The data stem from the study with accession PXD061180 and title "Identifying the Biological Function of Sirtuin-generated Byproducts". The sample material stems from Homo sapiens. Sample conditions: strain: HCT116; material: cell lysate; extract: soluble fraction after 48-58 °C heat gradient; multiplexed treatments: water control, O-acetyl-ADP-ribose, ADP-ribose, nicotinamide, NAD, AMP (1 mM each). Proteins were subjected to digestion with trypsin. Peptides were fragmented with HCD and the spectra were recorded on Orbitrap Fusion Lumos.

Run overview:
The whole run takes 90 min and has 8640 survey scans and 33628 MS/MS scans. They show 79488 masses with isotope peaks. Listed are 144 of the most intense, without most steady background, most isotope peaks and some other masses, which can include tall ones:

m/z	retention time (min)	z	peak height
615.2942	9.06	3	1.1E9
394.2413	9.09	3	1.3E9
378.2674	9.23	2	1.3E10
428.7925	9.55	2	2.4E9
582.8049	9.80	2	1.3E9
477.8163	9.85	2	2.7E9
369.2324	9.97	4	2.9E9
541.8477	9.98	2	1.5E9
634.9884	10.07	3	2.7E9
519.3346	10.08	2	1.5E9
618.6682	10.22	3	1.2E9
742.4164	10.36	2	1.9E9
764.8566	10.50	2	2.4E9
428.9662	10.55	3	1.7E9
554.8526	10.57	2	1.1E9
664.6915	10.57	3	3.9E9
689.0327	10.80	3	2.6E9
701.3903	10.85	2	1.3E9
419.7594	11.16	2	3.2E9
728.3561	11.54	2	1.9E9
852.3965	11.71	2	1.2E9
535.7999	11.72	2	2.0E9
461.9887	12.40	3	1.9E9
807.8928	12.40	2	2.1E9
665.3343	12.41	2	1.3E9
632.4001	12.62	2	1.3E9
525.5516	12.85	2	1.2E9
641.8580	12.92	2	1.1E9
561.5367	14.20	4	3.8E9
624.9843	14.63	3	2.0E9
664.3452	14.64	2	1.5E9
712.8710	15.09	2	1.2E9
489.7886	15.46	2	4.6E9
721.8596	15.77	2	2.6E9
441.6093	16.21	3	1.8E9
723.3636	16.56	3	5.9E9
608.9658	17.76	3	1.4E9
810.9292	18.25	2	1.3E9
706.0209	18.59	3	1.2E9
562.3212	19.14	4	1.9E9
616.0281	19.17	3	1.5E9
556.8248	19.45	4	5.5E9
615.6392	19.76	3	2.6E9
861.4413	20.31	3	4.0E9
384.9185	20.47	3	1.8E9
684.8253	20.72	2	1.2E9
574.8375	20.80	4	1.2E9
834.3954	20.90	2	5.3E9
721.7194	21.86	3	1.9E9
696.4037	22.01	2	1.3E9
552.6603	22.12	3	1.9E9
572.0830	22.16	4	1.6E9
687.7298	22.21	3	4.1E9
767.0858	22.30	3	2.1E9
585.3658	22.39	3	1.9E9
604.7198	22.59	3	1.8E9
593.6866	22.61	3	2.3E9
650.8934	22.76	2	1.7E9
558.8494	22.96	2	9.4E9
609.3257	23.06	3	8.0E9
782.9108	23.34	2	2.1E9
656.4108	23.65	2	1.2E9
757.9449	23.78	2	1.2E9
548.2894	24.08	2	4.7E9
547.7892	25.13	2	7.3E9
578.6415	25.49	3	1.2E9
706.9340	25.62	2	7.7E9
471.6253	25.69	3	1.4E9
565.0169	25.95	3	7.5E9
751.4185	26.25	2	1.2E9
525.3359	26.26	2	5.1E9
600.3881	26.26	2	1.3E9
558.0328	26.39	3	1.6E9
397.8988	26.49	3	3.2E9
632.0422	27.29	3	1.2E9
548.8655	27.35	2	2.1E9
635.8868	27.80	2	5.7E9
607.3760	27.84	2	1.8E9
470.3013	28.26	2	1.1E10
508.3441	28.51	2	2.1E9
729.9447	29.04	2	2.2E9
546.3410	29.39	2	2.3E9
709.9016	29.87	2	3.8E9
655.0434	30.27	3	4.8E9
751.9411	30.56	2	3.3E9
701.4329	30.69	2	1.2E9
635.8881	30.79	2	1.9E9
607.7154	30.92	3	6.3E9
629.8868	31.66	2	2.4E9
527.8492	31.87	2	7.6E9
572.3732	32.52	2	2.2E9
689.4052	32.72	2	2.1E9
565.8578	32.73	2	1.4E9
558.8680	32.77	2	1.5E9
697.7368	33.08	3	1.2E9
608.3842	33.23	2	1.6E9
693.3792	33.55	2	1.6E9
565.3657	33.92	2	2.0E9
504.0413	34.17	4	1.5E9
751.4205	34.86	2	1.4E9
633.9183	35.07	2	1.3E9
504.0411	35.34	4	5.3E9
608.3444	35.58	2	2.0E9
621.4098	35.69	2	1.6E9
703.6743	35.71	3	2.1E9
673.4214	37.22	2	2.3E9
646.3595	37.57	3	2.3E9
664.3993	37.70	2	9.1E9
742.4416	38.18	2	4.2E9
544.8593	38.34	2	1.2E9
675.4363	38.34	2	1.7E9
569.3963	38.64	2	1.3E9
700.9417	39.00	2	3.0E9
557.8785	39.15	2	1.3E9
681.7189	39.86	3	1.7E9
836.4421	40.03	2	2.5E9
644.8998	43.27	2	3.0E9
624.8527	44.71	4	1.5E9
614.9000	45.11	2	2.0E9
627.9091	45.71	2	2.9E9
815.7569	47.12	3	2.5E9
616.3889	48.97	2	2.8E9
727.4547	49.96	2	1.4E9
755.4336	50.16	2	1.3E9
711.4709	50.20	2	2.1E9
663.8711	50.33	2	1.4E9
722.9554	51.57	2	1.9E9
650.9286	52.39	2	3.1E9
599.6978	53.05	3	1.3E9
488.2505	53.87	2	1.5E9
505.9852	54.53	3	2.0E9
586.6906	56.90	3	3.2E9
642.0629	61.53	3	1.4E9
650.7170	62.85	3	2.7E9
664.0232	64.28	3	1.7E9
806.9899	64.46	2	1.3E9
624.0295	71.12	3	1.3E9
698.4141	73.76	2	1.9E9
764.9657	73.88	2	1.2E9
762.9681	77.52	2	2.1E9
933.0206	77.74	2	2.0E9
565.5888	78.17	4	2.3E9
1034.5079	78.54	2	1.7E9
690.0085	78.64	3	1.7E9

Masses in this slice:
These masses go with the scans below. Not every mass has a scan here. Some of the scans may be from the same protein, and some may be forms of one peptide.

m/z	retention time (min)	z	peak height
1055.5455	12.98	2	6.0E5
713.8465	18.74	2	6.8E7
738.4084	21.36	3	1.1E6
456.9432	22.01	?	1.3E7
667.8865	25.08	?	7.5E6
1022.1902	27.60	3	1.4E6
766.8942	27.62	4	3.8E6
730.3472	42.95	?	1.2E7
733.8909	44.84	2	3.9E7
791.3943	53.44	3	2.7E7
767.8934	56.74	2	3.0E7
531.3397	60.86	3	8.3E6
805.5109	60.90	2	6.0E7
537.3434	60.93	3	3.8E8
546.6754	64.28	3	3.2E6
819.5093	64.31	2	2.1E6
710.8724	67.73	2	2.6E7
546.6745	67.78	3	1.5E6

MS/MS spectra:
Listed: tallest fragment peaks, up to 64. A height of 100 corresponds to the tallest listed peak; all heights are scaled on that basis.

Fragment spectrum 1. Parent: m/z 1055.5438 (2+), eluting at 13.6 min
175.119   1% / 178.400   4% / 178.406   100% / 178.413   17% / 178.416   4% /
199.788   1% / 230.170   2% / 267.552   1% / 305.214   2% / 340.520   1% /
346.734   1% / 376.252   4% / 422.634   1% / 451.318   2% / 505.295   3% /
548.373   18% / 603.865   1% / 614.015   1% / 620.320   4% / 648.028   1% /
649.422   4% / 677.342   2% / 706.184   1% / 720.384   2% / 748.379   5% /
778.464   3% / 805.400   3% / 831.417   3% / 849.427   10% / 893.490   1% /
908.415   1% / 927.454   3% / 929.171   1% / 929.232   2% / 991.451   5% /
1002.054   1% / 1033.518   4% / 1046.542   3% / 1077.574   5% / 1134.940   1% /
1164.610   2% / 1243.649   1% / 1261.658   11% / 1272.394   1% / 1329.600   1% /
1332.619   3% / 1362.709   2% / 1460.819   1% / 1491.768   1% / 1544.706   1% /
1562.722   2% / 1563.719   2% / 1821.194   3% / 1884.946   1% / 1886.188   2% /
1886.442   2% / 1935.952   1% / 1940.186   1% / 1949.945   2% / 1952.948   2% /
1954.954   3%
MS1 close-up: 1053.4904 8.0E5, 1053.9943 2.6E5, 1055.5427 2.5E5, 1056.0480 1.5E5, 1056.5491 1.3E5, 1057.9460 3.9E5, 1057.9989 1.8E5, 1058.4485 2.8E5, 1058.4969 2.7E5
Putative IDs:
1. (tmtpro)-AEDGATPSPSN(deam)ETPK(tmtpro) | 99%
Peak annotations: tag ion = 305.214; b1 = 376.252; y1 = 451.318; b2 = 505.295; y2 = 548.373; b3 = 620.320; y3 = 649.422; b4 = 677.342; a5 = 720.384; b5 = 748.379; y4 = 778.464; b6-H2O = 831.417; b6 = 849.427; y5 = 893.490; b8 = 1033.518; precursor-H2O²⁺ = 1046.542; y7 = 1077.574; y8 = 1164.610; y9-H2O = 1243.649; y9 = 1261.658; b11 = 1332.619; y10 = 1362.709; b13-H2O = 1544.706; b13 = 1562.722; b13+i = 1563.719

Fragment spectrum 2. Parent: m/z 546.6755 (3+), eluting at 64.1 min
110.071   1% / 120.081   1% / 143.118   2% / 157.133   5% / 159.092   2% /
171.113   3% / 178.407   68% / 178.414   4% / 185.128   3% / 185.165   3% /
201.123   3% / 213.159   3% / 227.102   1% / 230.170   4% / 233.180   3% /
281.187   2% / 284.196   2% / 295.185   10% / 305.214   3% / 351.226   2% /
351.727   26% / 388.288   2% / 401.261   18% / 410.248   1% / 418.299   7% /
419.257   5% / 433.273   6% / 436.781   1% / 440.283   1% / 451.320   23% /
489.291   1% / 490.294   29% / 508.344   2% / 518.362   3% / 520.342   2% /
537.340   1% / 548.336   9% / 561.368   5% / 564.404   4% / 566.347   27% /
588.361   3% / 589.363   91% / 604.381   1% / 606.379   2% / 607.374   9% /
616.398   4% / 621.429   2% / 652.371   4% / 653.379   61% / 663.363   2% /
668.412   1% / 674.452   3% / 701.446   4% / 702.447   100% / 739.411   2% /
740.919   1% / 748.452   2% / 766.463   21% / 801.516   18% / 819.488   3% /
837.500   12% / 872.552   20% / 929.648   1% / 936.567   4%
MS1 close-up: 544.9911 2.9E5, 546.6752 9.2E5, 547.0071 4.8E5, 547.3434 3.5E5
Putative IDs:
1. (tmtpro)-NAVIVALSS(fo)K(tmtpro) | 90%
Peak annotations: internal-AV-CO = 143.118; internal-AL-CO = 157.133; internal-AV = 171.113; internal-AL = 185.128; internal-VI-CO = 185.165; internal-LS = 201.123; internal-VI = 213.159; internal-AVI = 284.196; tag ion = 305.214; y5-H2O²⁺ = 410.248; b1 = 419.257; y1 = 451.320; b2 = 490.294; y2-H2O = 548.336; a3 = 561.368; y2 = 566.347; b3 = 589.363; y3 = 653.379; a4 = 674.452; b4 = 702.447; y4-H2O = 748.452; y4 = 766.463; b5 = 801.516; y5-H2O = 819.488; y5 = 837.500; b6 = 872.552; y6 = 936.567

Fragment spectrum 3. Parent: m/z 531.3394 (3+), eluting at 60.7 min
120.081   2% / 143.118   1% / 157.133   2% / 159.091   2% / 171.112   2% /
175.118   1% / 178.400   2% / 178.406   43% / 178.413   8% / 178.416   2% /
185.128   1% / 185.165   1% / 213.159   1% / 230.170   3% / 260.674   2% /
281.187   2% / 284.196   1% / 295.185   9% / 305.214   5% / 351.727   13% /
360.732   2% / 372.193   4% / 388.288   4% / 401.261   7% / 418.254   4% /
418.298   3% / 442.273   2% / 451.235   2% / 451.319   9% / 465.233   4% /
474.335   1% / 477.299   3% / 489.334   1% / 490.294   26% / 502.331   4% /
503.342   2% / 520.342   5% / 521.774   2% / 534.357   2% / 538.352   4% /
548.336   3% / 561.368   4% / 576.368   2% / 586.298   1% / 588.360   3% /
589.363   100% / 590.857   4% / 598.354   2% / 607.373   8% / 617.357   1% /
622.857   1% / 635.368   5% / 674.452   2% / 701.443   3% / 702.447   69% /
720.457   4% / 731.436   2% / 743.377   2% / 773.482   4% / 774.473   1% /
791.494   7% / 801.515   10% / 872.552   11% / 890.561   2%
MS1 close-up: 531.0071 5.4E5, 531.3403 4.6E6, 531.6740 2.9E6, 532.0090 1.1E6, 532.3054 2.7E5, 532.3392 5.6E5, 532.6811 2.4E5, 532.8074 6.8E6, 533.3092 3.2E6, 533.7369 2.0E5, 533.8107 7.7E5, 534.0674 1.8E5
Compared with scan 2, this peptide measures about 46.01 Da lighter. Recurring here: scan 2's b2, b3, b4, b5, b6 and y1. Moved by the same mass: scan 2's y2 to 520.342, y3 to 607.373, y4 to 720.457, y5 to 791.494, y6 to 890.561.
Putative IDs:
1. (tmtpro)-NAVIVALSS(-h2o)K(tmtpro) | 55%
2. (tmtpro)-NAVIVALS(-h2o)SK(tmtpro) | 35%
Peak annotations (top candidate): internal-AV-CO = 143.118; internal-AL-CO = 157.133; internal-AV = 171.112; internal-AL = 185.128; internal-VI-CO = 185.165; internal-VI = 213.159; y2²⁺ = 260.674; internal-AVI = 284.196; y3-H2O²⁺ = 295.185; tag ion = 305.214; y4-H2O²⁺ = 351.727; y4²⁺ = 360.732; y1 = 451.319; b2 = 490.294; y7²⁺ = 502.331; y2 = 520.342; a3 = 561.368; b3 = 589.363; y3 = 607.373; a4 = 674.452; b4 = 702.447; y4 = 720.457; y5-H2O = 773.482; y5-NH3 = 774.473; y5 = 791.494; b5 = 801.515; b6 = 872.552; y6 = 890.561

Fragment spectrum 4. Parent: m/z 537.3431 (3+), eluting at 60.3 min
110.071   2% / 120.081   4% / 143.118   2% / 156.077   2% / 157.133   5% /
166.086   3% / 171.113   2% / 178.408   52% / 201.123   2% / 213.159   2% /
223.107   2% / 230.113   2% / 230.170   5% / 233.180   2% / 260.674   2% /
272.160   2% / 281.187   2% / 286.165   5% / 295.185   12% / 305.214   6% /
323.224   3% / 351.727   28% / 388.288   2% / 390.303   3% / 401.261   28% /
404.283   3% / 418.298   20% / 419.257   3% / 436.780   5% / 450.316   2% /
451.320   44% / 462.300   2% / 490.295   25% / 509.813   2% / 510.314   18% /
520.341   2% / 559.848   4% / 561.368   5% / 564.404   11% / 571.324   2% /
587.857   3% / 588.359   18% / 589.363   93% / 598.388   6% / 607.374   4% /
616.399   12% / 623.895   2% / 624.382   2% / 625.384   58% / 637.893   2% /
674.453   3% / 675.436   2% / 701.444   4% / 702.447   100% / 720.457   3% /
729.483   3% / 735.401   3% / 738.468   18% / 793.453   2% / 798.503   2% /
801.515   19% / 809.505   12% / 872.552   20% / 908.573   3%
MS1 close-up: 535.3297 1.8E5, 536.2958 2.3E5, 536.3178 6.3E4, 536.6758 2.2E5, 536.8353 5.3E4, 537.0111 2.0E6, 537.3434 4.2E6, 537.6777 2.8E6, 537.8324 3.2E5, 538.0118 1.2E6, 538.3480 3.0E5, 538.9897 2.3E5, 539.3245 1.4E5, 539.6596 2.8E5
Relative to scan 2, this peptide measures about 28.00 Da lighter. The peaks in common include scan 2's b1, b2, b3, b4, b5, b6 and y1. Moved by the same mass: that scan's y3 to 625.384, y4 to 738.468, y5 to 809.505, y6 to 908.573.
Putative IDs:
1. (tmtpro)-NAVIVALSSK(tmtpro) | 99%
Peak annotations: internal-AV-CO = 143.118; internal-AV = 171.113; internal-LS = 201.123; internal-VI = 213.159; y2-H2O²⁺ = 260.674; internal-ALS = 272.160; tag ion = 305.214; b1 = 419.257; y1 = 451.320; a2 = 462.300; b2 = 490.295; y2-H2O = 520.341; a3 = 561.368; b3 = 589.363; y3-H2O = 607.374; y3 = 625.384; a4 = 674.453; b4 = 702.447; y4-H2O = 720.457; y4 = 738.468; b5 = 801.515; y5 = 809.505; b6 = 872.552; y6 = 908.573

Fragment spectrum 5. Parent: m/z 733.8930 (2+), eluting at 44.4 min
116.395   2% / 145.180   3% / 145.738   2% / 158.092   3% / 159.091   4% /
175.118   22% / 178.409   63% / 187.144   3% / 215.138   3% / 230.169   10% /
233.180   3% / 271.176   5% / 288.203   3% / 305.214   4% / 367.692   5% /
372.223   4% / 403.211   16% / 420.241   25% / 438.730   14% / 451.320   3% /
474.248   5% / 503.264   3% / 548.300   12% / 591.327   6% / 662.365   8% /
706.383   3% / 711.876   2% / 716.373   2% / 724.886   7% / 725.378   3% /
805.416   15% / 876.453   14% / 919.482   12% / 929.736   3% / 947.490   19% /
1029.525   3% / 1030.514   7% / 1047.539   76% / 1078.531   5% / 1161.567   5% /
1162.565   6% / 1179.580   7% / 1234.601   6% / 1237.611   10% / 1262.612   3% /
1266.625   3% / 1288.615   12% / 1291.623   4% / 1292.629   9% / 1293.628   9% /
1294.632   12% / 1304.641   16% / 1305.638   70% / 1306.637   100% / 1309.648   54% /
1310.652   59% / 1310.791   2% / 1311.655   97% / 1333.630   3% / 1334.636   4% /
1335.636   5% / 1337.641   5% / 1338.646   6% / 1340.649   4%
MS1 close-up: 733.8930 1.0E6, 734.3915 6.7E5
Putative IDs:
1. (tmtpro)-DQWAAAMTLR | 99%
Peak annotations: y1-NH3 = 158.092; W immonium = 159.091; y1 = 175.118; y2-NH3 = 271.176; y2 = 288.203; tag ion = 305.214; y3-NH3 = 372.223; b1 = 420.241; y4-NH3 = 503.264; b2 = 548.300; y5 = 591.327; y6 = 662.365; a3 = 706.383; b3-H2O = 716.373; precursor-H2O²⁺ = 724.886; precursor-NH3²⁺ = 725.378; b4 = 805.416; b5 = 876.453; y8 = 919.482; b6 = 947.490; y9-H2O = 1029.525; y9-NH3 = 1030.514; y9 = 1047.539; b7 = 1078.531; b8-H2O = 1161.567; b8-H2O+i = 1162.565; b8 = 1179.580

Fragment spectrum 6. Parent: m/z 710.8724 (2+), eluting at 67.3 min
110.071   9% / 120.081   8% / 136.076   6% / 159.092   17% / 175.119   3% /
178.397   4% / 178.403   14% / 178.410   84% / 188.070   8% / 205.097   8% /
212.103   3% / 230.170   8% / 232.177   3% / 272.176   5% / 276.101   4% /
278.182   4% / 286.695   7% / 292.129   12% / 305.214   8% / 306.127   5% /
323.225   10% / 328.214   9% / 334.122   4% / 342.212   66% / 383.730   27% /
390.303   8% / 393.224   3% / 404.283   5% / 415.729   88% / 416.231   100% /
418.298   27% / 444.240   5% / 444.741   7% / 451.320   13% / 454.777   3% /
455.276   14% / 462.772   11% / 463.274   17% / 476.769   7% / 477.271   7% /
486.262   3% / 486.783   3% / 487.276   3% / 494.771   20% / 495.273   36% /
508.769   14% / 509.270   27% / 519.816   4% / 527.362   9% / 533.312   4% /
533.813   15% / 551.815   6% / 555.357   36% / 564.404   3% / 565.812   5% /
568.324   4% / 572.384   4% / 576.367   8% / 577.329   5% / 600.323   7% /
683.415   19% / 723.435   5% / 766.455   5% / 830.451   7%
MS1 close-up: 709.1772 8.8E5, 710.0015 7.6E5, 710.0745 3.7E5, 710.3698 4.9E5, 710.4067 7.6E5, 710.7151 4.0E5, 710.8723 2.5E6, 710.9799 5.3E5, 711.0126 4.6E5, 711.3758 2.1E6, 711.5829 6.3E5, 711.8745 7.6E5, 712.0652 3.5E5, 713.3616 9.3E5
Putative IDs:
1. (tmtpro)-LHQM(ox)WLSW | 99%
Peak annotations: H immonium = 110.071; W immonium = 159.092; y1 = 205.097; y2 = 292.129; tag ion = 305.214; a1 = 390.303; b4²⁺ = 415.729; b1 = 418.298; b5²⁺ = 508.769; a2 = 527.362; b2 = 555.357; b3 = 683.415; b4-CH4SO = 766.455; b4 = 830.451

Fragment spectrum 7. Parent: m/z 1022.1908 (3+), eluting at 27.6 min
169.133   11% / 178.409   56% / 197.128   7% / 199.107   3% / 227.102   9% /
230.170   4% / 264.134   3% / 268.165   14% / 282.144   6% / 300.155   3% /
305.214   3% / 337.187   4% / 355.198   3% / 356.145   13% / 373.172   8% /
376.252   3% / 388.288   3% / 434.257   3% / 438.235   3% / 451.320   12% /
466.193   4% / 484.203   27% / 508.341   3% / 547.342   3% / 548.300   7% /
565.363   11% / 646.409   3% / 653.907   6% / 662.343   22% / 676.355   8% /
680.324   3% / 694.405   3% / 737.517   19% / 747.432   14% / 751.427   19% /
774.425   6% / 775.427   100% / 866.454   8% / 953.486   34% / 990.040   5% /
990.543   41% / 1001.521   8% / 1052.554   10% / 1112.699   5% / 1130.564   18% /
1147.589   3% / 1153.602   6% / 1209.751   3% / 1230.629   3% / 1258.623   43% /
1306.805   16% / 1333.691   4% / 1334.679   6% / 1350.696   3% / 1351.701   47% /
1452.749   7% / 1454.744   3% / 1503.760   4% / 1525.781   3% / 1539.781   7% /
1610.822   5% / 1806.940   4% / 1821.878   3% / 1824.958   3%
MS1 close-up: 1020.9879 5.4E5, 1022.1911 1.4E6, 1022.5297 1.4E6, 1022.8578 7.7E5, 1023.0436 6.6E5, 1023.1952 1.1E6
Putative IDs:
1. (tmtpro)-AGDNIPEEQPVASTPTTVSDGENK(tmtpro) | 99%
Peak annotations: internal-PV-CO = 169.133; internal-PV = 197.128; internal-TP = 199.107; internal-PE = 227.102; internal-PVA = 268.165; internal-TPT-H2O = 282.144; internal-TPT = 300.155; tag ion = 305.214; internal-PVAS = 355.198; internal-PEE = 356.145; b1 = 376.252; y1 = 451.320; internal-PEEQ = 484.203; b3 = 548.300; y2 = 565.363; b4 = 662.343; y10²⁺ = 676.355; internal-PEEQPV = 680.324; y3 = 694.405; a5 = 747.432; y4 = 751.427; b5 = 775.427; y5 = 866.454; y6 = 953.486; b7 = 1001.521; y7 = 1052.554; b8 = 1130.564; y8 = 1153.602; a9 = 1230.629; b9 = 1258.623; y10-H2O = 1333.691; y10-NH3 = 1334.679; y10 = 1351.701; y11 = 1452.749; b11 = 1454.744; b12 = 1525.781; y12 = 1539.781; y13 = 1610.822; y15 = 1806.940

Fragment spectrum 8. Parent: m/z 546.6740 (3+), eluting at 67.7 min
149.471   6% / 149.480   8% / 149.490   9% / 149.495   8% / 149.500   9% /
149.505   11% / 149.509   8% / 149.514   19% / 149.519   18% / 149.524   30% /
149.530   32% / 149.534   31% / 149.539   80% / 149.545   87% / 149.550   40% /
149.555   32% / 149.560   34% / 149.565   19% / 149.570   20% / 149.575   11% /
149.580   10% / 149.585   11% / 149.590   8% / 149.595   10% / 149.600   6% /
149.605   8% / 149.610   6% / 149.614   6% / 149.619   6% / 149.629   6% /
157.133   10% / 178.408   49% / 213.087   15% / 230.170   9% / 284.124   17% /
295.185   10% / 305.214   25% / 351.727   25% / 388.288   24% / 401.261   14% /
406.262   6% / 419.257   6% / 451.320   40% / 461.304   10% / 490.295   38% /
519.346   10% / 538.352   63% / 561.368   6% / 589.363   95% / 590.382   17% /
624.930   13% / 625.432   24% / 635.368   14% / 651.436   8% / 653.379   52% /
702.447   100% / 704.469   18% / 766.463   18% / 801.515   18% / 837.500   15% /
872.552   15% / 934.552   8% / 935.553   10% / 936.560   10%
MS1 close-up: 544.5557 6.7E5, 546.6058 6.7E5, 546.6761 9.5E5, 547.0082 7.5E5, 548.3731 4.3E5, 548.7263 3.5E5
Same precursor as scan 2, but 4 min later. A modification may sit on another residue here, which would move the fragments between the two sites. Recurring here: scan 2's b4, b5, b6, y1, y3, y4, y5 and y6.
Putative IDs:
1. (tmtpro)-NAVIVALS(fo)SK(tmtpro) | 90%
Peak annotations: tag ion = 305.214; b1 = 419.257; y1 = 451.320; b2 = 490.295; y2 = 538.352; a3 = 561.368; b3 = 589.363; y3-H2O = 635.368; y3 = 653.379; b4 = 702.447; y4 = 766.463; b5 = 801.515; y5 = 837.500; b6 = 872.552; y6 = 936.560

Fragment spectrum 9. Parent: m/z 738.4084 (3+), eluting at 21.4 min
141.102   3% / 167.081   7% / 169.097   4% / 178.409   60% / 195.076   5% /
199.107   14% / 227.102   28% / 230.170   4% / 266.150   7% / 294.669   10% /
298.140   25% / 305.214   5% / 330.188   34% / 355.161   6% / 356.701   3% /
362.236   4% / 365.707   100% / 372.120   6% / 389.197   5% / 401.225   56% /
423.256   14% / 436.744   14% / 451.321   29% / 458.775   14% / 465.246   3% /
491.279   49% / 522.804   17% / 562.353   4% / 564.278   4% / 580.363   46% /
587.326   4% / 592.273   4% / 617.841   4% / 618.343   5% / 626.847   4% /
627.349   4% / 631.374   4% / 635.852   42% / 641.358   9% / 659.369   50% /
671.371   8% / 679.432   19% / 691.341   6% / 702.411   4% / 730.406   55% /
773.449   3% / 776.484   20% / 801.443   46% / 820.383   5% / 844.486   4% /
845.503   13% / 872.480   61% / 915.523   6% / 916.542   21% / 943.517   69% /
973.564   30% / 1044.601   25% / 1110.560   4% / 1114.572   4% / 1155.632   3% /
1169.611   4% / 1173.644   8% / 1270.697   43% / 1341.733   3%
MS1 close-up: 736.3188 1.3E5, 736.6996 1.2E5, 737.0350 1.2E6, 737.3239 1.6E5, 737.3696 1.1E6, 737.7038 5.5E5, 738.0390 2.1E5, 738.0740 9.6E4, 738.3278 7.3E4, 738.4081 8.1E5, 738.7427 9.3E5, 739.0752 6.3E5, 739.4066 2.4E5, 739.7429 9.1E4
Putative IDs:
1. (tmtpro)-GEPAAAAAPEAGAS(-h2o)PVEK(tmtpro) | 90%
Peak annotations: internal-PA-CO = 141.102; internal-S(-h2o)P = 167.081; internal-PA = 169.097; internal-EP-CO = 199.107; internal-EP = 227.102; internal-S(-h2o)PV = 266.150; internal-EPA = 298.140; tag ion = 305.214; internal-PEAG = 355.161; b1 = 362.236; y5²⁺ = 423.256; y1 = 451.321; y6²⁺ = 458.775; b2 = 491.279; y8²⁺ = 522.804; y2-H2O = 562.353; y2 = 580.363; y9²⁺ = 587.326; y10-H2O²⁺ = 626.847; y10-H2O²⁺+i = 627.349; a4 = 631.374; y10²⁺ = 635.852; b4-H2O = 641.358; b4 = 659.369; y11²⁺ = 671.371; y3 = 679.432; a5 = 702.411; b5 = 730.406; a6 = 773.449; y4 = 776.484; b6 = 801.443; a7 = 844.486; y5 = 845.503; b7 = 872.480; a8 = 915.523; y6 = 916.542; b8 = 943.517; y7 = 973.564; y8 = 1044.601; y9-H2O = 1155.632; b10 = 1169.611; y9 = 1173.644; y10 = 1270.697; y11 = 1341.733

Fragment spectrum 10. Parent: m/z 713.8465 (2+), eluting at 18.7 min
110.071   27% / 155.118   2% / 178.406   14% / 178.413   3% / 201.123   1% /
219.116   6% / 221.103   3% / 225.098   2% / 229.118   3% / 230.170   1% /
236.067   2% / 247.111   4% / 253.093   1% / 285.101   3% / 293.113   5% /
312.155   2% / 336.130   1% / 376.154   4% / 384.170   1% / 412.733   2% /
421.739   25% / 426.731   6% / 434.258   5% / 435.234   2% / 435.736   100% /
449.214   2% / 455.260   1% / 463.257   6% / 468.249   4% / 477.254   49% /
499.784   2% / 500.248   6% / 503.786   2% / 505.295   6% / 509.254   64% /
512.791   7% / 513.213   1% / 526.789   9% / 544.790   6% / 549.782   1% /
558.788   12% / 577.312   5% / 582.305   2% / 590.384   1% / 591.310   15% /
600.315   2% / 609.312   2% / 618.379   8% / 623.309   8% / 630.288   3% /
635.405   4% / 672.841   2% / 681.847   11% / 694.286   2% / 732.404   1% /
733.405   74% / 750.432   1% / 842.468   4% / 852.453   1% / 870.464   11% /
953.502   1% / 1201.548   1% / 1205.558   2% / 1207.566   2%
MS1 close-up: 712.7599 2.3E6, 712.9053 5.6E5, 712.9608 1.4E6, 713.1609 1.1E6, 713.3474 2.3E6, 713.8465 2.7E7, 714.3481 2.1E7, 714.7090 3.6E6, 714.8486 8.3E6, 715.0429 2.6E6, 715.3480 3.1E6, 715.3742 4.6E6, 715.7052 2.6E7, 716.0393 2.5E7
Putative IDs:
1. (tmtpro)-EALDHM(ox)VEY | 99%
Peak annotations: H immonium = 110.071; internal-LD-CO = 201.123; internal-M(ox)V-CO = 219.116; internal-DH-CO = 225.098; internal-LD = 229.118; internal-M(ox)V = 247.111; internal-DH = 253.093; internal-HM(ox) = 285.101; y2-H2O = 293.113; internal-M(ox)VE = 376.154; internal-HM(ox)V = 384.170; b5-H2O²⁺ = 426.731; b1 = 434.258; b5²⁺ = 435.736; b6-H2O²⁺ = 500.248; b2 = 505.295; b6²⁺ = 509.254; internal-LDHM(ox) = 513.213; b7-H2O²⁺ = 549.782; b7²⁺ = 558.788; a3 = 590.384; b3 = 618.379; b8²⁺ = 623.309; y5-CH4SO = 630.288; precursor-CH4SO²⁺ = 681.847; y5 = 694.286; b4 = 733.405; a5 = 842.468; b5-H2O = 852.453; b5 = 870.464; b6-CH4SO = 953.502

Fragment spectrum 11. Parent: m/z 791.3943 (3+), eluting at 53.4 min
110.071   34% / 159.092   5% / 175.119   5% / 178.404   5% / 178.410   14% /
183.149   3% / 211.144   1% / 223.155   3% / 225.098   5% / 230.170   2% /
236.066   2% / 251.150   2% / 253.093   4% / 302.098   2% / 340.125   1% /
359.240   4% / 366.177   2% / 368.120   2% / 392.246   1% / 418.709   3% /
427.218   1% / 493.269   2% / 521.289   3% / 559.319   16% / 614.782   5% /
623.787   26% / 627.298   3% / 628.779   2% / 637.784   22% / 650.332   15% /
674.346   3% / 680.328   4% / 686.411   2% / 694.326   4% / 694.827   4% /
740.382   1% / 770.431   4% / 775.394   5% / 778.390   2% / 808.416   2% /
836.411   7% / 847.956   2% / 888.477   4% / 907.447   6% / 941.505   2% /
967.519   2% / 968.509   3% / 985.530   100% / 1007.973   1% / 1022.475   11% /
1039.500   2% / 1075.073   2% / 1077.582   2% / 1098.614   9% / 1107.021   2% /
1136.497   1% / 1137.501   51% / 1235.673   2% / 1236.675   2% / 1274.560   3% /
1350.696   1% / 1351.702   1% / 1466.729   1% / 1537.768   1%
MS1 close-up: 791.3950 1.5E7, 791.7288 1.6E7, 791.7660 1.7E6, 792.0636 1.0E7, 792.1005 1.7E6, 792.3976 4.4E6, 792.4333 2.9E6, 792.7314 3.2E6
Putative IDs:
1. (tmtpro)-SEEWADN(deam)HLPLTDAELAR | 99%
Peak annotations: H immonium = 110.071; W immonium = 159.092; y1 = 175.119; internal-LP-CO = 183.149; internal-LP = 211.144; internal-HL-CO = 223.155; internal-N(deam)H-CO = 225.098; internal-HL = 251.150; internal-N(deam)H = 253.093; internal-ADN(deam) = 302.098; y3 = 359.240; internal-N(deam)HL = 366.177; internal-DN(deam)H = 368.120; b1 = 392.246; internal-PLTD = 427.218; y9²⁺ = 493.269; b2 = 521.289; y5 = 559.319; internal-PLTDAE = 627.298; b8-H2O²⁺ = 628.779; b8²⁺ = 637.784; b3 = 650.332; y6 = 674.346; b9²⁺ = 694.326; b9²⁺+i = 694.827; y7 = 775.394; a4 = 808.416; b4 = 836.411; y8 = 888.477; b5 = 907.447; y9-H2O = 967.519; y9-NH3 = 968.509; y9 = 985.530; b6 = 1022.475; y10 = 1098.614; b7 = 1137.501; y11 = 1235.673; y11+i = 1236.675; b8 = 1274.560; y12 = 1350.696; y12+i = 1351.702

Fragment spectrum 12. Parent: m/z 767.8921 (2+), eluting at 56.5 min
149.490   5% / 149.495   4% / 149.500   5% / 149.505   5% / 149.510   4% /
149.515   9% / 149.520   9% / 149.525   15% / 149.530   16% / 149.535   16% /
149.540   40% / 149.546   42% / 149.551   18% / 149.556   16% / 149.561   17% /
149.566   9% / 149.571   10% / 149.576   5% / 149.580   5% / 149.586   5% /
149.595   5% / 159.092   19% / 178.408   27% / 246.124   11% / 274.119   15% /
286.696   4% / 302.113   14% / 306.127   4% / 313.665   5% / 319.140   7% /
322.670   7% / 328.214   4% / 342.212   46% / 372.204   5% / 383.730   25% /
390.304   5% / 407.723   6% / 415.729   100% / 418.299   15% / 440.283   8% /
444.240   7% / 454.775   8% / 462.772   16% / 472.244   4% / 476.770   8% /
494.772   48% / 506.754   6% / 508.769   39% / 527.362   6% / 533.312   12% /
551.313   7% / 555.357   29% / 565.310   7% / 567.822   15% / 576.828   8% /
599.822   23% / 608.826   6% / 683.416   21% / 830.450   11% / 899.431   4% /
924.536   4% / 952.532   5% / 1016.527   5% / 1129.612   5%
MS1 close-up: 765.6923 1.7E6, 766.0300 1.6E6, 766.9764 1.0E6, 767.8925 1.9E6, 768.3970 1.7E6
Compared with scan 6, this peptide measures about 114.04 Da heavier. Shared peaks include scan 6's b1, b2, b3, b4, b4²⁺ and b5²⁺. Shifted by that mass: scan 6's y1 to 319.140 (y2 here).
Putative IDs:
1. (tmtpro)-LHQM(ox)WLSWN | 99%
Peak annotations: W immonium = 159.092; y2-NH3 = 302.113; y2 = 319.140; a1 = 390.304; b4²⁺ = 415.729; b1 = 418.299; b5²⁺ = 508.769; a2 = 527.362; b2 = 555.357; b6²⁺ = 565.310; b7-H2O²⁺ = 599.822; b7²⁺ = 608.826; b3 = 683.416; b4 = 830.450; b5-CH4SO = 952.532; b5 = 1016.527; b6 = 1129.612

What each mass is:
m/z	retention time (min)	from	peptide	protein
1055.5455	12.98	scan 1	(tmtpro)-AEDGATPSPSN(deam)ETPK(tmtpro)	MARCKS
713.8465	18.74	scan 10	(tmtpro)-EALDHM(ox)VEY	PLIN3
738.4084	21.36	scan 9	(tmtpro)-GEPAAAAAPEAGAS(-h2o)PVEK(tmtpro)	MARCKS
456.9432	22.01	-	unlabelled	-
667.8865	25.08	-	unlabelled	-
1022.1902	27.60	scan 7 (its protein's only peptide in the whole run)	(tmtpro)-AGDNIPEEQPVASTPTTVSDGENK(tmtpro)	TMX2 (rests on one peptide)
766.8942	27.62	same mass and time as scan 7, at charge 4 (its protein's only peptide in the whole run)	(tmtpro)-AGDNIPEEQPVASTPTTVSDGENK(tmtpro)	TMX2 (rests on one peptide)
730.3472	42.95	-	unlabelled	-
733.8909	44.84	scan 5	(tmtpro)-DQWAAAMTLR	UBE2K
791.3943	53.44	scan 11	(tmtpro)-SEEWADN(deam)HLPLTDAELAR	PLIN3
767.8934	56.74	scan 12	(tmtpro)-LHQM(ox)WLSWN	PLIN3
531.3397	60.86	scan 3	(tmtpro)-NAVIVALSS(-h2o)K(tmtpro) (site uncertain)	UBE2K
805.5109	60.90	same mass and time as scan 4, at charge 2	(tmtpro)-NAVIVALSSK(tmtpro)	UBE2K
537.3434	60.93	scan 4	(tmtpro)-NAVIVALSSK(tmtpro)	UBE2K
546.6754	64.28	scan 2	(tmtpro)-NAVIVALSS(fo)K(tmtpro)	UBE2K
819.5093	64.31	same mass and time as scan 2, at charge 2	(tmtpro)-NAVIVALSS(fo)K(tmtpro)	UBE2K
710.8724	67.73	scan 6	(tmtpro)-LHQM(ox)WLSW	PLIN3
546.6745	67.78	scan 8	(tmtpro)-NAVIVALS(fo)SK(tmtpro)	UBE2K

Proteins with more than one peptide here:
- Scans 1 and 9: 2 peptides of Myristoylated alanine-rich C-kinase substrate (MARCKS, P29966). These scans cover residues 88-105 and 138-152 of its 332 residues.
- Scans 2, 3, 4, 5 and 8: 2 peptides of Ubiquitin-conjugating enzyme E2 K (UBE2K, P61086). These scans cover residues 98-107 and 177-186 of its 200 residues.
- Scans 6, 10, 11 and 12: 4 peptides of Perilipin-3 (PLIN3, O60664). These scans cover residues 196-213, 297-305 and 399-407 of its 434 residues.